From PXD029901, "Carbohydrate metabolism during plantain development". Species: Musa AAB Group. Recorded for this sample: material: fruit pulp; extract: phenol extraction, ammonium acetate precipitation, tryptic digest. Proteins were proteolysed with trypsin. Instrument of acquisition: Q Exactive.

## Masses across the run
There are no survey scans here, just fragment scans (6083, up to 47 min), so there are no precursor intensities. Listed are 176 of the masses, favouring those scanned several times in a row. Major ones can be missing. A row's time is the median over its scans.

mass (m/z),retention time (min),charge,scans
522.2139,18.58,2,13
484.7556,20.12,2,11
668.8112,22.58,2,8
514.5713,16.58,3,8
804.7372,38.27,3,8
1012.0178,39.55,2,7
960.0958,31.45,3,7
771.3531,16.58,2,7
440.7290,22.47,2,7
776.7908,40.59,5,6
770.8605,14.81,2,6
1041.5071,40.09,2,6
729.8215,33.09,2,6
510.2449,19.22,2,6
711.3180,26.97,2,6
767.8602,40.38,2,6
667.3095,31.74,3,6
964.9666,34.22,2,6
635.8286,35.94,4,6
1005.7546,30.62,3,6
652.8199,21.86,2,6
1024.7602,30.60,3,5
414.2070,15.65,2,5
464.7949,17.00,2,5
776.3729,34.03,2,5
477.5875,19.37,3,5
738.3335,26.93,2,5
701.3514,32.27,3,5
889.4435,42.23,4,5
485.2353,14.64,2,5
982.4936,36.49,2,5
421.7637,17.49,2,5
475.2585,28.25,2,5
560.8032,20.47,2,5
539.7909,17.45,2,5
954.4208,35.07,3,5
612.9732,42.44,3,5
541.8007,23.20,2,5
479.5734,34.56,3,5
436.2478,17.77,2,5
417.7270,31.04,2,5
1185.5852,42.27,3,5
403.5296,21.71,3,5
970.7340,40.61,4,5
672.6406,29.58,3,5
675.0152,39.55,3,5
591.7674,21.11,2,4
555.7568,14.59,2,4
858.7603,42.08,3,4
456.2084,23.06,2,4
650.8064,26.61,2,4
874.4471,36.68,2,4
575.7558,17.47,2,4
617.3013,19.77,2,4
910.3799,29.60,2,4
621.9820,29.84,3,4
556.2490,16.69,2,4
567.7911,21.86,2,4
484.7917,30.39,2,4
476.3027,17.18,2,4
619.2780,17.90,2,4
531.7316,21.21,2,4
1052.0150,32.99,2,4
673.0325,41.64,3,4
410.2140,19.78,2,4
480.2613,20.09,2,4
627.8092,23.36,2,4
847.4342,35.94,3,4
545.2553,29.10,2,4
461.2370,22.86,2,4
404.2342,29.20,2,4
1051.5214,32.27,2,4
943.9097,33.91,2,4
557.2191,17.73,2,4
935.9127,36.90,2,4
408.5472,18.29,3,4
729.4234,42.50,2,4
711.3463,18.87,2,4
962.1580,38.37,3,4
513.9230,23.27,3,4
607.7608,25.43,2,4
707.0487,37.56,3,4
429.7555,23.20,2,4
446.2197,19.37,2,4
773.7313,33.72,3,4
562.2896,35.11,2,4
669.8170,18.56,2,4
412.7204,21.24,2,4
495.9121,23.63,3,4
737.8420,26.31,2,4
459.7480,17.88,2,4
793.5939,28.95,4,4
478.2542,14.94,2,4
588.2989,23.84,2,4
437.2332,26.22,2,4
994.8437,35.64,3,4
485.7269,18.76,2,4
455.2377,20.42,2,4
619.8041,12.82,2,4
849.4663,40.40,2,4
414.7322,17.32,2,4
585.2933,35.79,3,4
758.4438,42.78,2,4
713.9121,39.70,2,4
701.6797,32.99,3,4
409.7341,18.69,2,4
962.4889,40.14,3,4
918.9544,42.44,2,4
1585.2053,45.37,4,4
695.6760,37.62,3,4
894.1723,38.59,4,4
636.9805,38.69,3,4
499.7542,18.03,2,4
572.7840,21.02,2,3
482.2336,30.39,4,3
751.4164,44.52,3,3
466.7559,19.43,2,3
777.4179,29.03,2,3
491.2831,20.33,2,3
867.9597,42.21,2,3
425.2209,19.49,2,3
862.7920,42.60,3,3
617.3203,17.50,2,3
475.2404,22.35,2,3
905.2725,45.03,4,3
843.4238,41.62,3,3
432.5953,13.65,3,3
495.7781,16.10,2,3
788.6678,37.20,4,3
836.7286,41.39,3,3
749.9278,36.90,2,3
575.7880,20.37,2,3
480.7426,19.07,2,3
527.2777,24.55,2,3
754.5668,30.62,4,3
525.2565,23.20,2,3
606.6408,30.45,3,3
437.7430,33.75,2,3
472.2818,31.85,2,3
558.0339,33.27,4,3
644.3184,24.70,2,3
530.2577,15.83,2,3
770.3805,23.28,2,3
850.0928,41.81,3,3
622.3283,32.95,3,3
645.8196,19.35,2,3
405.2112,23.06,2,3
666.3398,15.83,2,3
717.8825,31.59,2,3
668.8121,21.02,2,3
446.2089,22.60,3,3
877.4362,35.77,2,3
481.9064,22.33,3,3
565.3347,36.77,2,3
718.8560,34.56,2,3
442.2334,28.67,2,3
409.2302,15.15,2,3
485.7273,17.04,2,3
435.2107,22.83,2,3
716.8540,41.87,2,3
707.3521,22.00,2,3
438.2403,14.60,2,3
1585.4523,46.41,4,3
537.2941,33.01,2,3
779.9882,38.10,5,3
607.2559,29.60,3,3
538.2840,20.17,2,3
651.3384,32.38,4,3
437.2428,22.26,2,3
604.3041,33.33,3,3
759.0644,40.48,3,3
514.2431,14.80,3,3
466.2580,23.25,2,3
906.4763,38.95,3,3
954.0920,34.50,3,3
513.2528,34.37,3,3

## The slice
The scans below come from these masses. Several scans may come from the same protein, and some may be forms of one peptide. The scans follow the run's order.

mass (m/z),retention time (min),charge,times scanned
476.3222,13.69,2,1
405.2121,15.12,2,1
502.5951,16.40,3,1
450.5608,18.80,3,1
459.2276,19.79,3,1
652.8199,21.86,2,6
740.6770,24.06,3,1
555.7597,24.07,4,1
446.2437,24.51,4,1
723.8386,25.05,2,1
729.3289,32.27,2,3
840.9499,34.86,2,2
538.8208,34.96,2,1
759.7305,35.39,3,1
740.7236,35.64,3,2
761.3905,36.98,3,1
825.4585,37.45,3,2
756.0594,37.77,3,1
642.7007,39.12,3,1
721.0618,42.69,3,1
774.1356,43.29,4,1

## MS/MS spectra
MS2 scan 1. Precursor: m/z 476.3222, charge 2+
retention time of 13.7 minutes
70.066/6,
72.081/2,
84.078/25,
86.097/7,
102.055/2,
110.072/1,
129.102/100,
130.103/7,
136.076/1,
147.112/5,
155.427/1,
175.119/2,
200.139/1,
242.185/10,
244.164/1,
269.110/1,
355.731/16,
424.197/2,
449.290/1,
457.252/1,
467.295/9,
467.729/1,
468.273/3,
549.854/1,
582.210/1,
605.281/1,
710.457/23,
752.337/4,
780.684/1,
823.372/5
Assigned peaks: y1 (147.11), y2 (244.16), y6 (710.46), y6(2+) (355.73), b2 (242.19), y1-H2O (129.10), int(PLKQ) (467.30), Imm-P (70.07), Imm-L/I (86.10)
Possible identities: {"LKPLKQPK": "90%"}
From: (wild Malaysian banana) hypothetical protein (GSMUA_115110.1, A0A804IN08, Musa acuminata)

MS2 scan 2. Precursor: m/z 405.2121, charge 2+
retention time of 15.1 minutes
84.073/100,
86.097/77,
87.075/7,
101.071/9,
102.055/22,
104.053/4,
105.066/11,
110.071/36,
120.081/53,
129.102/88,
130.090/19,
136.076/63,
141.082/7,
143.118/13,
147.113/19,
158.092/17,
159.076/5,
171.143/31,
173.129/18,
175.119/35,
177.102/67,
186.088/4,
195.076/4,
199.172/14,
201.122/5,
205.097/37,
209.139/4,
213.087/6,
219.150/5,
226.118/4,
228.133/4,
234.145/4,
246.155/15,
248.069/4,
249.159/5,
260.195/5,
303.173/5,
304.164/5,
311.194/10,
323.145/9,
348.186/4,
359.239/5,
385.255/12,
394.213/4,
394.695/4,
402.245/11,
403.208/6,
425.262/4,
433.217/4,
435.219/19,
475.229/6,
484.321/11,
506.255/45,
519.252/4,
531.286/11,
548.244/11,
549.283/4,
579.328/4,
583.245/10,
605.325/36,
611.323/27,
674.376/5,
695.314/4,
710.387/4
Assigned peaks: y1 (147.11), y2 (234.15), y3 (348.19), y4 (435.22), y5 (506.26), y6 (605.33), b2 (205.10), b3 (304.16), y1-H2O (129.10), a2 (177.10), Imm-F (120.08)
Possible identities: {"GFVASNSK": "99%"}
From: Elongation factor 1-alpha (GSMUA_316340.1, A0A804KVS1, Musa acuminata)

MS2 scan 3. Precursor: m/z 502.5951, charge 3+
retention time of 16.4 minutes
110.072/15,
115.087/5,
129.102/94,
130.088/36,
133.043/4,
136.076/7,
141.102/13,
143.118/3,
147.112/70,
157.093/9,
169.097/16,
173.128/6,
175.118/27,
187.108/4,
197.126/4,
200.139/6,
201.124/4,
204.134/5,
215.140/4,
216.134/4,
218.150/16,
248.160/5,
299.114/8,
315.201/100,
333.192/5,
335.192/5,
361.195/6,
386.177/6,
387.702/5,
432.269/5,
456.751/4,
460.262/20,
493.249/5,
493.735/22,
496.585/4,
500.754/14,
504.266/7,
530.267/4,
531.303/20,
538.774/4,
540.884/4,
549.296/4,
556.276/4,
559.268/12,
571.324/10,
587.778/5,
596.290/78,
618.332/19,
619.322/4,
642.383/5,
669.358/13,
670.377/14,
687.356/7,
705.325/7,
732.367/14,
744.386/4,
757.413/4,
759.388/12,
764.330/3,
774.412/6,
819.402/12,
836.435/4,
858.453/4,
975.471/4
Assigned peaks: y1 (147.11), y2 (218.15), y3 (315.20), y5 (559.27), y6 (687.36), y7 (774.41), y7(2+) (387.70), y9 (975.47), b3 (361.20), b4 (460.26), b5 (531.30), b6 (618.33), b7 (732.37), b8 (819.40), b10(2+) (538.77), b11(2+) (596.29), y1-H2O (129.10), y1-NH3 (130.09), y2-H2O (200.14), y2-NH3 (201.12), y6-H2O (669.36), b10-NH3(2+) (530.27), b11-NH3(2+) (587.78), a4 (432.27), prec-H2O(3+) (496.59), int(PA-CO) (141.10), int(PA) (169.10), int(SK) (216.13)
Possible identities: {"RGFVASNSKEDPAK": "99%"}
From: Elongation factor 1-alpha (GSMUA_316340.1, A0A804KVS1, Musa acuminata)

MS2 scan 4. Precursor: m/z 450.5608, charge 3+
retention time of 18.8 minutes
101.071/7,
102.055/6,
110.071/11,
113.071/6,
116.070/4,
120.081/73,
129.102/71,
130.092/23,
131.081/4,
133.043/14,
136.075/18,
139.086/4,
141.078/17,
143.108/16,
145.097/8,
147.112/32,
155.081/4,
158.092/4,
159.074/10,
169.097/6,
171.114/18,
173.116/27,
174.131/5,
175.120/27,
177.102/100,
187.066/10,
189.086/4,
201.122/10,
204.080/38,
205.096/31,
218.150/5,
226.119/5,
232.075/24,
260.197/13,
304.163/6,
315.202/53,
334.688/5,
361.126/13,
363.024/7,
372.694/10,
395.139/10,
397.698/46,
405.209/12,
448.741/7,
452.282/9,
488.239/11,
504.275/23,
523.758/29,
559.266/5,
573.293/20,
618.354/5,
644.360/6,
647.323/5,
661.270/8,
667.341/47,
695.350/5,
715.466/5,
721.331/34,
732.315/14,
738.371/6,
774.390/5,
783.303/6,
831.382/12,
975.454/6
Against scan 3, this peptide measures about 156.10 Da lighter. Shared peaks include scan 3's y1, y2, y3 and y5. Moved by the same mass: that scan's b3 to 205.10 (b2 here), b4 to 304.16 (b3 here).
Assigned peaks: y1 (147.11), y2 (218.15), y3 (315.20), y5 (559.27), y7 (774.39), y9(2+) (488.24), y10(2+) (523.76), y11(2+) (573.29), b2 (205.10), b3 (304.16), y1-H2O (129.10), y2-NH3 (201.12), a2 (177.10), int(FVAS) (405.21), Imm-E (102.06), Imm-F (120.08)
Possible identities: {"GFVASNSKEDPAK": "99%"}
From: Elongation factor 1-alpha (GSMUA_316340.1, A0A804KVS1, Musa acuminata)

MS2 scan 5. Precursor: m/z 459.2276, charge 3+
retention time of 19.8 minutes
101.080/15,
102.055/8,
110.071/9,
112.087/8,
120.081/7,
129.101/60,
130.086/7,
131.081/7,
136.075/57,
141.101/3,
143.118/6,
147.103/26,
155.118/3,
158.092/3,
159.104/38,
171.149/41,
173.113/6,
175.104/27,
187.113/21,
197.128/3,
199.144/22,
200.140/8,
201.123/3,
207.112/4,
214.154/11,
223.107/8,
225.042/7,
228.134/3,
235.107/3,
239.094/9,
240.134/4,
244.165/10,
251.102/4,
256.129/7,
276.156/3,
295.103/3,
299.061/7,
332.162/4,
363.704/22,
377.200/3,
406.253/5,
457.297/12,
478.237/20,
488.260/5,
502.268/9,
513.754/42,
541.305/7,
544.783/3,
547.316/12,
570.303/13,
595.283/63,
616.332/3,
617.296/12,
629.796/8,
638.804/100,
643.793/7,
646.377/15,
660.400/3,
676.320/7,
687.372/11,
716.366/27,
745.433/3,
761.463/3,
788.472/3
Assigned peaks: y6 (570.30), y7(2+) (363.70), y9(2+) (478.24), y10(2+) (513.75), y11(2+) (595.28), y12(2+) (638.80), y1-NH3 (158.09), y12-H2O(2+) (629.80), b3-H2O (332.16), Imm-R-NH3 (112.09), Imm-Y (136.08)
Possible identities: {"VSYANDRPSGGPR": "99%"}
From: (wild Malaysian banana) hypothetical protein (GSMUA_122830.1, A0A804IQA6, Musa acuminata)

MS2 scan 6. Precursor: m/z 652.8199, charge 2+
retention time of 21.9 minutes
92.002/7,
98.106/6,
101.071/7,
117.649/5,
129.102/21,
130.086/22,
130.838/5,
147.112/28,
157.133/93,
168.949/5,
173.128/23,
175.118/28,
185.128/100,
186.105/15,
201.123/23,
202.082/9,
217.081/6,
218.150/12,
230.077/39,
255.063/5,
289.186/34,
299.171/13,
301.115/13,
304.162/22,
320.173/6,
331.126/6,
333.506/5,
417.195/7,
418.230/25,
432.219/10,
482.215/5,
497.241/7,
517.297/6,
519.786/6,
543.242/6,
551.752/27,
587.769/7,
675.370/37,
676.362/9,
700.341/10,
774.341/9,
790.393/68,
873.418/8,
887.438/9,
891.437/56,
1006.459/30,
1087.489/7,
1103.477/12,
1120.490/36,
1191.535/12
Assigned peaks: no assignments
Possible identities: no peptide assigned

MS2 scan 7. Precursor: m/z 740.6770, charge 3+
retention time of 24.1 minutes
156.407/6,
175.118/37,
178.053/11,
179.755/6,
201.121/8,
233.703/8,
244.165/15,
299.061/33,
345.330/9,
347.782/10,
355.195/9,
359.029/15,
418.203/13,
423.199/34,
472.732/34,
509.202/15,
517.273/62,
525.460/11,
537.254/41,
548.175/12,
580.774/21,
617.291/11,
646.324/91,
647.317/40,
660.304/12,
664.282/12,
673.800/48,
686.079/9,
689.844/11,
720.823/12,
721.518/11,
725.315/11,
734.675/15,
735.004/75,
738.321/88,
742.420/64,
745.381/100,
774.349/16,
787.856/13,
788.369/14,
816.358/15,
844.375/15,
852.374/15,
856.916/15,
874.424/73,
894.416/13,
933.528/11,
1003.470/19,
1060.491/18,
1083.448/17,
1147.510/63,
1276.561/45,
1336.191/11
Assigned peaks: y1 (175.12), y3 (418.20), y4 (517.27), y5 (646.32), y6 (745.38), y7 (874.42), y8 (1003.47), y9 (1060.49), y10 (1147.51), y11 (1276.56), b4 (509.20), b6 (774.35), b7(2+) (423.20), b8(2+) (472.73), b9(2+) (537.25), b10(2+) (580.77), b12(2+) (673.80), b13(2+) (738.32), b14(2+) (787.86), b15(2+) (852.37), prec-H2O(3+) (734.68), prec-NH3(3+) (735.00)
Possible identities: {"[Acetyl]-AEEHHKAVESGEEVEVQDR": "99%"}
From: (wild Malaysian banana) hypothetical protein (GSMUA_24200.1, A0A804L2Y5, Musa acuminata)

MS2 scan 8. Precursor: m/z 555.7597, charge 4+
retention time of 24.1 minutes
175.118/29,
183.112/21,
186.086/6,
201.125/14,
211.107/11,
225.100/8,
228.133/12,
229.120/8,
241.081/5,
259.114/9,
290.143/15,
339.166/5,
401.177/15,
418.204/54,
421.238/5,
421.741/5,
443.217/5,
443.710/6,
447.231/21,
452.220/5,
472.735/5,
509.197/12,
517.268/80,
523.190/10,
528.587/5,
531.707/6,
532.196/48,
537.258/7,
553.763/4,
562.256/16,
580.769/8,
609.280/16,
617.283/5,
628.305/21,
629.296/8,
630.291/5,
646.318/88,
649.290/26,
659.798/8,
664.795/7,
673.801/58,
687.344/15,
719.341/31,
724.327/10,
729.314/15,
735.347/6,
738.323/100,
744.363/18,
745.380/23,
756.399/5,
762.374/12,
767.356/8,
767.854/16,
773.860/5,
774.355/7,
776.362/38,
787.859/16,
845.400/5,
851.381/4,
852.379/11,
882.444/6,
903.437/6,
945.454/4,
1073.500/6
The same neutral mass as scan 7, at another charge and at about the same time. Recurring here: that scan's b13(2+), b14(2+), b15(2+), y1, y3, y4, y5 and y6.
Assigned peaks: y1 (175.12), y2 (290.14), y3 (418.20), y4 (517.27), y5 (646.32), y6 (745.38), b4 (509.20), b6 (774.36), b7 (845.40), b8(2+) (472.74), b9 (1073.50), b9(2+) (537.26), b10(2+) (580.77), b11(2+) (609.28), b12(2+) (673.80), b13(2+) (738.32), b14(2+) (787.86), b15(2+) (852.38), y3-NH3 (401.18), y5-H2O (628.31), y5-NH3 (629.30), b12-H2O(2+) (664.80), b13-H2O(2+) (729.31)
Possible identities: {"[Acetyl]-AEEHHKAVESGEEVEVQDR": "99%"}
From: (wild Malaysian banana) hypothetical protein (GSMUA_24200.1, A0A804L2Y5, Musa acuminata)
Another precursor seems to contribute: INTDRGVM[Oxidation]ISDGQSR [z=3] - b2 (228.13), y4 (447.23), y5 (562.26), y6 (649.29), b7 (756.40), y7 (762.37), b8 (903.44)

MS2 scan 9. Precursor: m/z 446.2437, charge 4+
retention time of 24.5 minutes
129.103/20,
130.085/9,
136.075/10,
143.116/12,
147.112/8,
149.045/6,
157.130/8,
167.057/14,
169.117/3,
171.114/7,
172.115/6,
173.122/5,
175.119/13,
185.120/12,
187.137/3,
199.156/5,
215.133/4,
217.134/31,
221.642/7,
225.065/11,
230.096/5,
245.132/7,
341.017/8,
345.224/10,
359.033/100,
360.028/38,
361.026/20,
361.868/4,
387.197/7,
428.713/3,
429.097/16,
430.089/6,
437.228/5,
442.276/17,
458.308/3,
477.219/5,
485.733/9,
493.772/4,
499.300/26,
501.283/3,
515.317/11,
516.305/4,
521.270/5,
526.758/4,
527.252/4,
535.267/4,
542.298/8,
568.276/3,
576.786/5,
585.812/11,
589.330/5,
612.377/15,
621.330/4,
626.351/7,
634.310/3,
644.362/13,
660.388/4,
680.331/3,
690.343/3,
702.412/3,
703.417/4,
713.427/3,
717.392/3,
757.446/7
Assigned peaks: y1 (175.12), y3 (345.22), y4 (442.28), y4(2+) (221.64), y5 (499.30), y6 (612.38), y7 (713.43), y11(2+) (585.81), b3 (387.20), b7(2+) (428.71), b8(2+) (485.73), b9(2+) (535.27), b8-NH3(2+) (477.22), b9-NH3(2+) (526.76), b10-H2O(2+) (576.79)
Possible identities: {"TREPKEDNVTLGPAVR": "99%"}
From: a variant or close relative of 40S ribosomal protein S14 (GSMUA_220670.1, A0A804KF10, Musa acuminata)

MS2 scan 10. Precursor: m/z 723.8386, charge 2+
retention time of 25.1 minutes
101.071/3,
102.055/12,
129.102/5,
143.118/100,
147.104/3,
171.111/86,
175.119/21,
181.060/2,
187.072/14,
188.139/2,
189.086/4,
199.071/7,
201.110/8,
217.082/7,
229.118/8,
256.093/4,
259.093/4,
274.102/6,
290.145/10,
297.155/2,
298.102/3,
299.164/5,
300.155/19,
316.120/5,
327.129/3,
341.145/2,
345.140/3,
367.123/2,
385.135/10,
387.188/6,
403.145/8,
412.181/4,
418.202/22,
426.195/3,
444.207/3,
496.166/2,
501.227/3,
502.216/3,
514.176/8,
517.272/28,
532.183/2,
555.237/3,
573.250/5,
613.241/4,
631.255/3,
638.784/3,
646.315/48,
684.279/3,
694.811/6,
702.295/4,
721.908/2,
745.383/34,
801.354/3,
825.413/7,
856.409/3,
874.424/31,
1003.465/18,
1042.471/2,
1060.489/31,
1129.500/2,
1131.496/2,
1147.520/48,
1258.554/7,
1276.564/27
Relative to scan 7, the neutral mass is about 773.35 Da lighter. Shared peaks include that scan's y4, y5, y6, y7, y8, y9, y10 and y11.
Assigned peaks: y1 (175.12), y2 (290.15), y3 (418.20), y4 (517.27), y5 (646.32), y6 (745.38), y7 (874.42), y8 (1003.47), y9 (1060.49), y10 (1147.52), y11 (1276.56), y11(2+) (638.78), b2 (171.11), b3 (300.16), b4 (387.19), b5 (444.21), b6 (573.25), b7 (702.30), b8 (801.35), y7-H2O (856.41), y9-H2O (1042.47), y10-H2O (1129.50), y11-H2O (1258.55), b5-H2O (426.20), b6-H2O (555.24), b7-H2O (684.28), a2 (143.12), int(GE) (187.07), int(ES-CO) (189.09), int(ES-H2O) (199.07), int(ES) (217.08), int(VE) (229.12), int(ESG-H2O) (256.09), int(EE) (259.09), int(ESG) (274.10), int(ESGE) (403.15), Imm-Q (101.07), Imm-E (102.06)
Possible identities: {"AVESGEEVEVQDR": "99%"}
From: (wild Malaysian banana) hypothetical protein (GSMUA_24200.1, A0A804L2Y5, Musa acuminata)

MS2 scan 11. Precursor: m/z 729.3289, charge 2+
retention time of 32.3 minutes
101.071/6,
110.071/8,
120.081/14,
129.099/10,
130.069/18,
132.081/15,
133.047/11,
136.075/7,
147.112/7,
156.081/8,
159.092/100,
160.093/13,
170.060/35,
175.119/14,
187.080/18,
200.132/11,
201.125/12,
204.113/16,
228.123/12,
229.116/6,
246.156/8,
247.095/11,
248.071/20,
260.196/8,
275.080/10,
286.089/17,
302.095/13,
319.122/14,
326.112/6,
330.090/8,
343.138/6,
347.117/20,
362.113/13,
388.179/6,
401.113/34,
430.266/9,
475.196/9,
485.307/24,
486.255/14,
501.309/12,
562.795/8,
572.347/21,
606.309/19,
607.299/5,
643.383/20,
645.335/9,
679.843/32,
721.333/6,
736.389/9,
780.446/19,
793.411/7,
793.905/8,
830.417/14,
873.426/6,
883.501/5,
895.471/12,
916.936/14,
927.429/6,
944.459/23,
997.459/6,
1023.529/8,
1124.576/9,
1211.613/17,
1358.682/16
Assigned peaks: no assignments
Possible identities: no peptide assigned

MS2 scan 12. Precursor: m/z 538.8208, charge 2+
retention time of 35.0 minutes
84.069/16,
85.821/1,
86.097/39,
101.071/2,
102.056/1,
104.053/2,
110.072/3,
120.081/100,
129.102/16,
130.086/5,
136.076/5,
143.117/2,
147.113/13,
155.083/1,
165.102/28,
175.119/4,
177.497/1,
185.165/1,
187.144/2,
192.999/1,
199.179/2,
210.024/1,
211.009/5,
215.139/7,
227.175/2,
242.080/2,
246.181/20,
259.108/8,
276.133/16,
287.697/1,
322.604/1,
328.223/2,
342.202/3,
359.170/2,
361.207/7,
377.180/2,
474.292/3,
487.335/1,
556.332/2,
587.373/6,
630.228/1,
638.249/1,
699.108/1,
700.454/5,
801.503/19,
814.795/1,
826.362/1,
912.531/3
Assigned peaks: y1 (147.11), y2 (246.18), y3 (361.21), y4 (474.29), y5 (587.37), y6 (700.45), y7 (801.50), b2 (276.13), b3 (377.18), y1-H2O (129.10), y1-NH3 (130.09), b2-NH3 (259.11), b3-H2O (359.17), int(TL-CO) (187.14), int(LL-CO) (199.18), int(TL) (215.14), int(LL) (227.18), int(TLL) (328.22), int(LLD) (342.20), Imm-L/I (86.10), Imm-Q (101.07), Imm-F (120.08)
Possible identities: {"FQTLLLDVK": "99%"}
From: (wild Malaysian banana) hypothetical protein (GSMUA_181030.1, A0A8D7FC34, Musa acuminata)

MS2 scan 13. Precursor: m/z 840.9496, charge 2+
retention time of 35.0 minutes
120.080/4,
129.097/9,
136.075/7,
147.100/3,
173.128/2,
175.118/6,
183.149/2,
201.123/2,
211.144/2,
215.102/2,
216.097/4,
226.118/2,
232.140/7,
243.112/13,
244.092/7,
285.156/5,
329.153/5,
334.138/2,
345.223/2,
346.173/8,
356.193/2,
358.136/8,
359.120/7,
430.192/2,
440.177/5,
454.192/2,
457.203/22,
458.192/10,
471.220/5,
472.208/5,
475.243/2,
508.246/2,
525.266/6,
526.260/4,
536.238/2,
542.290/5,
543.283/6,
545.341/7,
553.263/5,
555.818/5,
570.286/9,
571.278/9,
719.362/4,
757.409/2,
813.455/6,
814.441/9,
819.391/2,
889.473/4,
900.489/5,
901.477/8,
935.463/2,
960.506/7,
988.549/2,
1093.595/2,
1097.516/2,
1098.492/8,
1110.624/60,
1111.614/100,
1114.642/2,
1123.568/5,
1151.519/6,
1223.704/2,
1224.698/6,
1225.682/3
Assigned peaks: no assignments
Possible identities: unidentified

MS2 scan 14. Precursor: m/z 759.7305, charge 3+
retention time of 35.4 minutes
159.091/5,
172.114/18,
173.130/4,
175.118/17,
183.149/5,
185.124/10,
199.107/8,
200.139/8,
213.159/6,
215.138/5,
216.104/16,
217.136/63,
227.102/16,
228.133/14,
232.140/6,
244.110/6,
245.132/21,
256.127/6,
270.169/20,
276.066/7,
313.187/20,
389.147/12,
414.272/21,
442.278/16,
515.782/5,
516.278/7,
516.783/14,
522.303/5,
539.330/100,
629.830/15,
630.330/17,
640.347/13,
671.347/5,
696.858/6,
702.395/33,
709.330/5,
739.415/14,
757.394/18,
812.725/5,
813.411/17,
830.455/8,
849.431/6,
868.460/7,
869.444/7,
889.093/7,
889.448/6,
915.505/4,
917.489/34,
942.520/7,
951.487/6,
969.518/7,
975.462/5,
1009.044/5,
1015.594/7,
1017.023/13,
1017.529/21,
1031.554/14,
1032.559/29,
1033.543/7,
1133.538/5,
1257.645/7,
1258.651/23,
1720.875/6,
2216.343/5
Assigned peaks: y1 (175.12), y2 (232.14), y4 (442.28), y5 (539.33), y5(2+) (270.17), y6 (702.40), y7 (830.46), y8 (917.49), y15 (1720.88), y18(2+) (1017.02), b2 (245.13), y5-NH3 (522.30), a2 (217.14), int(PSK) (313.19), int(PSKPMV) (640.35), y18(2+) M+1 (1017.53)
Possible identities: {"MIPSKPMVVETFSQYPPLGR": "90%"}
From: Elongation factor 1-alpha (GSMUA_316340.1, A0A804KVS1, Musa acuminata)

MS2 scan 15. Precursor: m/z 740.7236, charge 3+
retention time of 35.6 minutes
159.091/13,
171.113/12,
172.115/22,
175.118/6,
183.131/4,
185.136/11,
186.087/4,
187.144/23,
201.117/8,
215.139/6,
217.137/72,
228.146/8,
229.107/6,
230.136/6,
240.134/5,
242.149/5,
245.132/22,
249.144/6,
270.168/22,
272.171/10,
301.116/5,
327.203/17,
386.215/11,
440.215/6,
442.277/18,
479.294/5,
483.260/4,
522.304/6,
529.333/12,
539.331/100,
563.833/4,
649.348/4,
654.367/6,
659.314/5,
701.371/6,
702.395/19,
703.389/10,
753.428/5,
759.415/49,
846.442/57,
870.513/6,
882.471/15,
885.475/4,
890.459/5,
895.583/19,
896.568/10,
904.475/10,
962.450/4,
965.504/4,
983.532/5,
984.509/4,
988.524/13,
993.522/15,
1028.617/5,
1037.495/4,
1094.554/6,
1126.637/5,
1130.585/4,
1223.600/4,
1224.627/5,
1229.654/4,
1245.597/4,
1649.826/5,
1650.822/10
Assigned peaks: y1 (175.12), y4 (442.28), y5 (539.33), y5(2+) (270.17), y6 (702.40), y7 (759.42), y8 (846.44), y9 (993.52), y10 (1094.55), y11 (1223.60), y15 (1649.83), y18(2+) (988.52), b2 (245.13), y5-NH3 (522.30), a2 (217.14), int(LG) (171.11), int(PTK) (327.20), int(PTKPMV) (654.37)
Possible identities: {"MIPTKPMVVETFSGYPPLGR": "99%"}
From: a variant or close relative of Elongation factor 1-alpha (GSMUA_316340.1, A0A804KVS1, Musa acuminata)

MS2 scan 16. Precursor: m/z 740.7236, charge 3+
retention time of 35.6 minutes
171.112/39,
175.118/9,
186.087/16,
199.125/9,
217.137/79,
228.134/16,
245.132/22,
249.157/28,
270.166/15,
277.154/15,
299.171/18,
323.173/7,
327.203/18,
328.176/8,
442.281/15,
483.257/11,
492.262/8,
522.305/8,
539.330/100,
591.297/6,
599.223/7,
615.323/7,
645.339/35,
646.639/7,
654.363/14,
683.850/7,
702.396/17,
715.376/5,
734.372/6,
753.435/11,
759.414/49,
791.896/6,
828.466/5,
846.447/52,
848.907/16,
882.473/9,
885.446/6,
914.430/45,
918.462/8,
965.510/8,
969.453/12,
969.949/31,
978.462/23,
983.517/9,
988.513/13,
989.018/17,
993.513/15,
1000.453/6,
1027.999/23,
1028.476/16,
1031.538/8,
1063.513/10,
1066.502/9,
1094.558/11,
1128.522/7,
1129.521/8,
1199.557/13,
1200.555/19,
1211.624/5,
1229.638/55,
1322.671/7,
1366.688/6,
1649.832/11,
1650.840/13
The same precursor as scan 15 and at about the same time. Recurring here: scan 15's y5(2+), y6, y7, y8, y9, y10, y15 and y18(2+).
Assigned peaks: y1 (175.12), y4 (442.28), y5 (539.33), y5(2+) (270.17), y6 (702.40), y7 (759.41), y8 (846.45), y9 (993.51), y10 (1094.56), y12 (1322.67), y15 (1649.83), y18(2+) (988.51), b2 (245.13), y5-NH3 (522.31), a2 (217.14), int(PTK) (327.20), int(PTKPMV) (654.36), y18(2+) M+1 (989.02), y15 M+1 (1650.84)
Possible identities: {"MIPTKPMVVETFSGYPPLGR": "99%"}
From: a variant or close relative of Elongation factor 1-alpha (GSMUA_316340.1, A0A804KVS1, Musa acuminata)

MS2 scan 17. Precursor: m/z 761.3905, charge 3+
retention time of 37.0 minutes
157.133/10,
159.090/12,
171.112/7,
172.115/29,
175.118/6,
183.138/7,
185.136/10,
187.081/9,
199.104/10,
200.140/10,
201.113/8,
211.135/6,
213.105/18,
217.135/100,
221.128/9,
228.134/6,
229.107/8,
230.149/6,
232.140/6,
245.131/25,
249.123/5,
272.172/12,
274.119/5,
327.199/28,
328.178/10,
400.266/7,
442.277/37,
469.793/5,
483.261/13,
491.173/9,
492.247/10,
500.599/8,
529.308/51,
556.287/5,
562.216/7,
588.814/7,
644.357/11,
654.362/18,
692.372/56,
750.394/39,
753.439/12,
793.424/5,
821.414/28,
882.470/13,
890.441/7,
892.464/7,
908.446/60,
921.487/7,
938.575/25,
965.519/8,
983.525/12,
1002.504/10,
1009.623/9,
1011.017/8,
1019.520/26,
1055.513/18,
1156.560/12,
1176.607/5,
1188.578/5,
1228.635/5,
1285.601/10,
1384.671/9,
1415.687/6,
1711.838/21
Assigned peaks: y1 (175.12), y2 (232.14), y4 (442.28), y5 (529.31), y6 (692.37), y7 (821.41), y8 (908.45), y9 (1055.51), y10 (1156.56), y11 (1285.60), y12 (1384.67), y15 (1711.84), y18(2+) (1019.52), b2 (245.13), y8-H2O (890.44), a2 (217.14), int(LG) (171.11), int(TF-CO) (221.13), int(TK) (230.15), int(TF) (249.12), int(PTK) (327.20), int(PTKPMV) (654.36)
Possible identities: {"MIPTKPMVVETFSEYSPLGR": "99%"}
From: a variant or close relative of Elongation factor 1-alpha (GSMUA_316340.1, A0A804KVS1, Musa acuminata)

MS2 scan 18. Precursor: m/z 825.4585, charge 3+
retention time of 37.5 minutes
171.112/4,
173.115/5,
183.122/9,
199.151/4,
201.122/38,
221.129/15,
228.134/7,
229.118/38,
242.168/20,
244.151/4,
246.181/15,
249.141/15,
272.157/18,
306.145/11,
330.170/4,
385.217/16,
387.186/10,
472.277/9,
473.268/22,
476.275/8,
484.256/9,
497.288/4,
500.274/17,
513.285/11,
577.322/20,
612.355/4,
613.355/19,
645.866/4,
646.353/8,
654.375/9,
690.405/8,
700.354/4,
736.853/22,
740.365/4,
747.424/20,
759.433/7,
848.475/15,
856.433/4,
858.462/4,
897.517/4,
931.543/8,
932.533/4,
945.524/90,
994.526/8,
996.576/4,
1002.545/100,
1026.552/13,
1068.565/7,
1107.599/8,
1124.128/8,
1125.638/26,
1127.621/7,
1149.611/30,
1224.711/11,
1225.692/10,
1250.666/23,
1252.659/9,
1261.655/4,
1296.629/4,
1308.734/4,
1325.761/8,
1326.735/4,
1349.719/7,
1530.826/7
Assigned peaks: y2 (246.18), y4 (476.28), y5 (577.32), y6 (690.41), y7 (747.42), y8 (848.48), y9 (945.52), y9(2+) (473.27), y10 (1002.55), y11 (1149.61), y12 (1250.67), y13 (1349.72), b2 (229.12), b3 (330.17), b4 (387.19), b5 (500.27), b6 (613.36), b10 (1026.55), b11 (1125.64), b12 (1224.71), b13 (1325.76), y17-H2O(2+) (858.46), b13-NH3 (1308.73), b13-H2O(2+) (654.38), a2 (201.12), a5 (472.28), int(GI) (171.11), int(TFG) (306.15)
Possible identities: {"VETGILKPGMVVTFGPTGLTTEVK": "99%"}
From: a variant or close relative of Elongation factor 1-alpha (GSMUA_316340.1, A0A804KVS1, Musa acuminata)

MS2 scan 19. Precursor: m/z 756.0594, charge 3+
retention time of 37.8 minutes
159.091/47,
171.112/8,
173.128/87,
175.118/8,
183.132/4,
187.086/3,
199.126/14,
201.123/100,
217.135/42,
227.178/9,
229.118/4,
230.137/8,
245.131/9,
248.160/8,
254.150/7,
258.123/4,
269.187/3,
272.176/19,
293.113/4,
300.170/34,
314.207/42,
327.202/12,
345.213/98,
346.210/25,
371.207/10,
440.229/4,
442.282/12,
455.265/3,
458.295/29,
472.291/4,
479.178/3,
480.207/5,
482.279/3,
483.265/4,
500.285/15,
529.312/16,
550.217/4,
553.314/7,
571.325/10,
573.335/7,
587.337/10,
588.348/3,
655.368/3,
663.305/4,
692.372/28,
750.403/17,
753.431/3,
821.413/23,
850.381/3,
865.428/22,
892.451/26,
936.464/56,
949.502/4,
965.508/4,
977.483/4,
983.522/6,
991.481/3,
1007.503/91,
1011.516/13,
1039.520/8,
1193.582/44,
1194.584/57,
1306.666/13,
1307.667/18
Assigned peaks: y1 (175.12), y4 (442.28), y5 (529.31), y6 (692.37), y7 (821.41), y8 (892.45), y9 (1039.52), y18(2+) (1011.52), b2 (245.13), b5 (571.33), b5-H2O (553.31), a2 (217.14)
Possible identities: {"MIPTKPMVVETFAEYSPLGR": "90%"}
From: a variant or close relative of Elongation factor 1-alpha (GSMUA_316340.1, A0A804KVS1, Musa acuminata)

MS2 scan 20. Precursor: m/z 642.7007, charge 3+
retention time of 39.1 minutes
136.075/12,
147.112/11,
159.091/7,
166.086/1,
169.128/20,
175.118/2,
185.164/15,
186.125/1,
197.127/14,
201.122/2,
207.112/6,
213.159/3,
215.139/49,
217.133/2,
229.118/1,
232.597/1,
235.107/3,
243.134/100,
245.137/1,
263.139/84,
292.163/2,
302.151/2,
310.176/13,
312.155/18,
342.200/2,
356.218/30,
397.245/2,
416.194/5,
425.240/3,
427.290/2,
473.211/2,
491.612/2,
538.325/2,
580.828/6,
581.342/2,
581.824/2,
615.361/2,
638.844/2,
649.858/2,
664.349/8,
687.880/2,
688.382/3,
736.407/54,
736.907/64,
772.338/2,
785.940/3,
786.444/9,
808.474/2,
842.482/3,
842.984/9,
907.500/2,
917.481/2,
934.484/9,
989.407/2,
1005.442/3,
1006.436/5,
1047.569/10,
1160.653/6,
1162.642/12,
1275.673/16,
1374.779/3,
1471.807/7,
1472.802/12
Assigned peaks: y1 (147.11), y2 (310.18), y5 (664.35), y7 (934.48), y8 (1047.57), y9 (1160.65), y9(2+) (580.83), y10 (1275.67), y11(2+) (687.88), y12 (1471.81), y12(2+) (736.41), y13(2+) (785.94), y14(2+) (842.48), b2 (243.13), b3 (356.22), y2-H2O (292.16), a2 (215.14), int(LV-CO) (185.16), int(VP) (197.13), int(DL-CO) (201.12), int(LV) (213.16), int(DL) (229.12), int(PVD) (312.16), int(ELV) (342.20), int(PVDL) (425.24), int(PVDLL) (538.33), Imm-Y (136.08), Imm-W (159.09), y11(2+) M+1 (688.38), y12(2+) M+1 (736.91), y12 M+1 (1472.80)
Possible identities: {"IELVPVDLLNRPAWYK": "99%"}
From: (wild Malaysian banana) hypothetical protein (GSMUA_181030.1, A0A8D7FC34, Musa acuminata)

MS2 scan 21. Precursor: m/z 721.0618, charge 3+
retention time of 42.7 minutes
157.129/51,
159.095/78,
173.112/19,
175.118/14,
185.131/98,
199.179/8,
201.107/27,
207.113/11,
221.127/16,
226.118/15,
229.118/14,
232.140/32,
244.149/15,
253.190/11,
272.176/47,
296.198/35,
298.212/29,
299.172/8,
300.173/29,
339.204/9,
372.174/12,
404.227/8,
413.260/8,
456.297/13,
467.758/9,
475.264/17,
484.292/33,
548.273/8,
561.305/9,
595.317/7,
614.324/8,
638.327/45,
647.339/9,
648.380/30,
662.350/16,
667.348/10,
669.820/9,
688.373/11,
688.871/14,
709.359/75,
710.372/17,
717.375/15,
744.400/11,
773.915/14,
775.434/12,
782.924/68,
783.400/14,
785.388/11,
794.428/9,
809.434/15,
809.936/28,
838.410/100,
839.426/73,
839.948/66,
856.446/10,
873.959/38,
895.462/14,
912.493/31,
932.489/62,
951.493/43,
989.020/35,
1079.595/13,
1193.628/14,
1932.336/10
Assigned peaks: y1 (175.12), y3 (404.23), y4 (475.26), y5 (638.33), y6 (709.36), y7 (838.41), y8 (951.49), y9 (1079.60), y10 (1193.63), y15(2+) (932.49), y16(2+) (989.02), b2 (185.13), b3 (298.21), b4 (484.29), a4 (456.30), int(IEE) (372.17)
Possible identities: {"LALWIEELNKIEAYAQTR": "99%"}
From: (wild Malaysian banana) hypothetical protein (GSMUA_181030.1, A0A8D7FC34, Musa acuminata)

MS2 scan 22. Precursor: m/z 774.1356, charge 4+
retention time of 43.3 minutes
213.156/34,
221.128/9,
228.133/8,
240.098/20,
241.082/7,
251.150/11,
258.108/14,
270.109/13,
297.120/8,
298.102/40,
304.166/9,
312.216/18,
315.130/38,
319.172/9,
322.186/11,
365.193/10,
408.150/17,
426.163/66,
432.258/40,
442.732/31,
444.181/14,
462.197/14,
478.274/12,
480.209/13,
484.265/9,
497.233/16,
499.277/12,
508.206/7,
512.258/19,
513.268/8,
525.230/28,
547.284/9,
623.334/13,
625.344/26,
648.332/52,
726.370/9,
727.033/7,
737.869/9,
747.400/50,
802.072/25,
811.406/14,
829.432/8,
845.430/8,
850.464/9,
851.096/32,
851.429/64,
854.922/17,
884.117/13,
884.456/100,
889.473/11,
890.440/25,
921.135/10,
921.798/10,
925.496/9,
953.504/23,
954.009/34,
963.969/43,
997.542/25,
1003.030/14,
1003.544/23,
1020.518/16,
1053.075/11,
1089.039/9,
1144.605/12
Assigned peaks: y3 (319.17), y4 (432.26), y5 (547.28), y6 (648.33), y7 (747.40), y8 (884.46), y8(2+) (442.73), y9 (997.54), y9(2+) (499.28), y10 (1144.61), y11(2+) (623.33), y13(2+) (737.87), y14(2+) (811.41), y15(2+) (854.92), y16(2+) (890.44), y17(2+) (963.97), y18(2+) (1020.52), y19(2+) (1089.04), y19(3+) (726.37), y22(3+) (802.07), y23(3+) (851.10), y24(3+) (884.12), y7-H2O(2+) (365.19), b3-H2O (298.10), b4-H2O (426.16), b5-H2O (525.23), int(QV) (228.13), int(EQ-H2O) (240.10), int(HI) (251.15), int(EQ) (258.11), int(GEQ-H2O) (297.12), int(VFG) (304.17), int(GEQ) (315.13), int(AHI) (322.19), y23(3+) M+1 (851.43)
Possible identities: {"EGEQVFGVAHIFASFNDTFIHVTDLSGR": "99%"}
From: 40S ribosomal protein S14 (GSMUA_220670.1, A0A804KF10, Musa acuminata)

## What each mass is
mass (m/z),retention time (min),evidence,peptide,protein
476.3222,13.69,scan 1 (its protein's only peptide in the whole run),LKPLKQPK,(wild Malaysian banana) hypothetical protein (A0A804IN08) (rests on one peptide)
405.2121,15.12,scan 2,GFVASNSK,Elongation factor 1-alpha (A0A804KVS1)
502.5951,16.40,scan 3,RGFVASNSKEDPAK,Elongation factor 1-alpha (A0A804KVS1)
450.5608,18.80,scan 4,GFVASNSKEDPAK,Elongation factor 1-alpha (A0A804KVS1)
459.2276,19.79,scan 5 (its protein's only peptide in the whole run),VSYANDRPSGGPR,(wild Malaysian banana) hypothetical protein (A0A804IQA6) (rests on one peptide)
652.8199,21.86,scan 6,unassigned,-
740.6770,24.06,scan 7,[Acetyl]-AEEHHKAVESGEEVEVQDR,(wild Malaysian banana) hypothetical protein (A0A804L2Y5)
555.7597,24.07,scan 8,[Acetyl]-AEEHHKAVESGEEVEVQDR,(wild Malaysian banana) hypothetical protein (A0A804L2Y5)
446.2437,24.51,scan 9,TREPKEDNVTLGPAVR,a variant or close relative of 40S ribosomal protein S14 (A0A804KF10)
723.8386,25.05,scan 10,AVESGEEVEVQDR,(wild Malaysian banana) hypothetical protein (A0A804L2Y5)
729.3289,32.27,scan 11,unassigned,-
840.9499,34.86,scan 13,unassigned,-
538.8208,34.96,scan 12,FQTLLLDVK,(wild Malaysian banana) hypothetical protein (A0A8D7FC34)
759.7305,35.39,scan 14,MIPSKPMVVETFSQYPPLGR,Elongation factor 1-alpha (A0A804KVS1)
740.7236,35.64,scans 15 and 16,MIPTKPMVVETFSGYPPLGR,a variant or close relative of Elongation factor 1-alpha (A0A804KVS1)
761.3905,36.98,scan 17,MIPTKPMVVETFSEYSPLGR,a variant or close relative of Elongation factor 1-alpha (A0A804KVS1)
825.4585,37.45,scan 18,VETGILKPGMVVTFGPTGLTTEVK,a variant or close relative of Elongation factor 1-alpha (A0A804KVS1)
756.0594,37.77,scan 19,MIPTKPMVVETFAEYSPLGR,a variant or close relative of Elongation factor 1-alpha (A0A804KVS1)
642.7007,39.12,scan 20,IELVPVDLLNRPAWYK,(wild Malaysian banana) hypothetical protein (A0A8D7FC34)
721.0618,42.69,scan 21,LALWIEELNKIEAYAQTR,(wild Malaysian banana) hypothetical protein (A0A8D7FC34)
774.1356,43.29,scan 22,EGEQVFGVAHIFASFNDTFIHVTDLSGR,40S ribosomal protein S14 (A0A804KF10)

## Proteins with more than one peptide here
- Scans 2, 3, 4, 14, 15, 16, 17, 18 and 19: 8 peptides of Elongation factor 1-alpha (GSMUA_316340.1, A0A804KVS1, Musa acuminata) or of its close relatives.
- Scans 7, 8 and 10: 2 peptides of (wild Malaysian banana) hypothetical protein (GSMUA_24200.1, A0A804L2Y5, Musa acuminata). These scans cover residues 2-20 of its 236 residues.
- Scans 9 and 22: 2 peptides of 40S ribosomal protein S14 (GSMUA_220670.1, A0A804KF10, Musa acuminata) or of its close relatives.
- Scans 12, 20 and 21: 3 peptides of (wild Malaysian banana) hypothetical protein (GSMUA_181030.1, A0A8D7FC34, Musa acuminata). These scans cover residues 100-115, 230-238 and 249-266 of its 291 residues.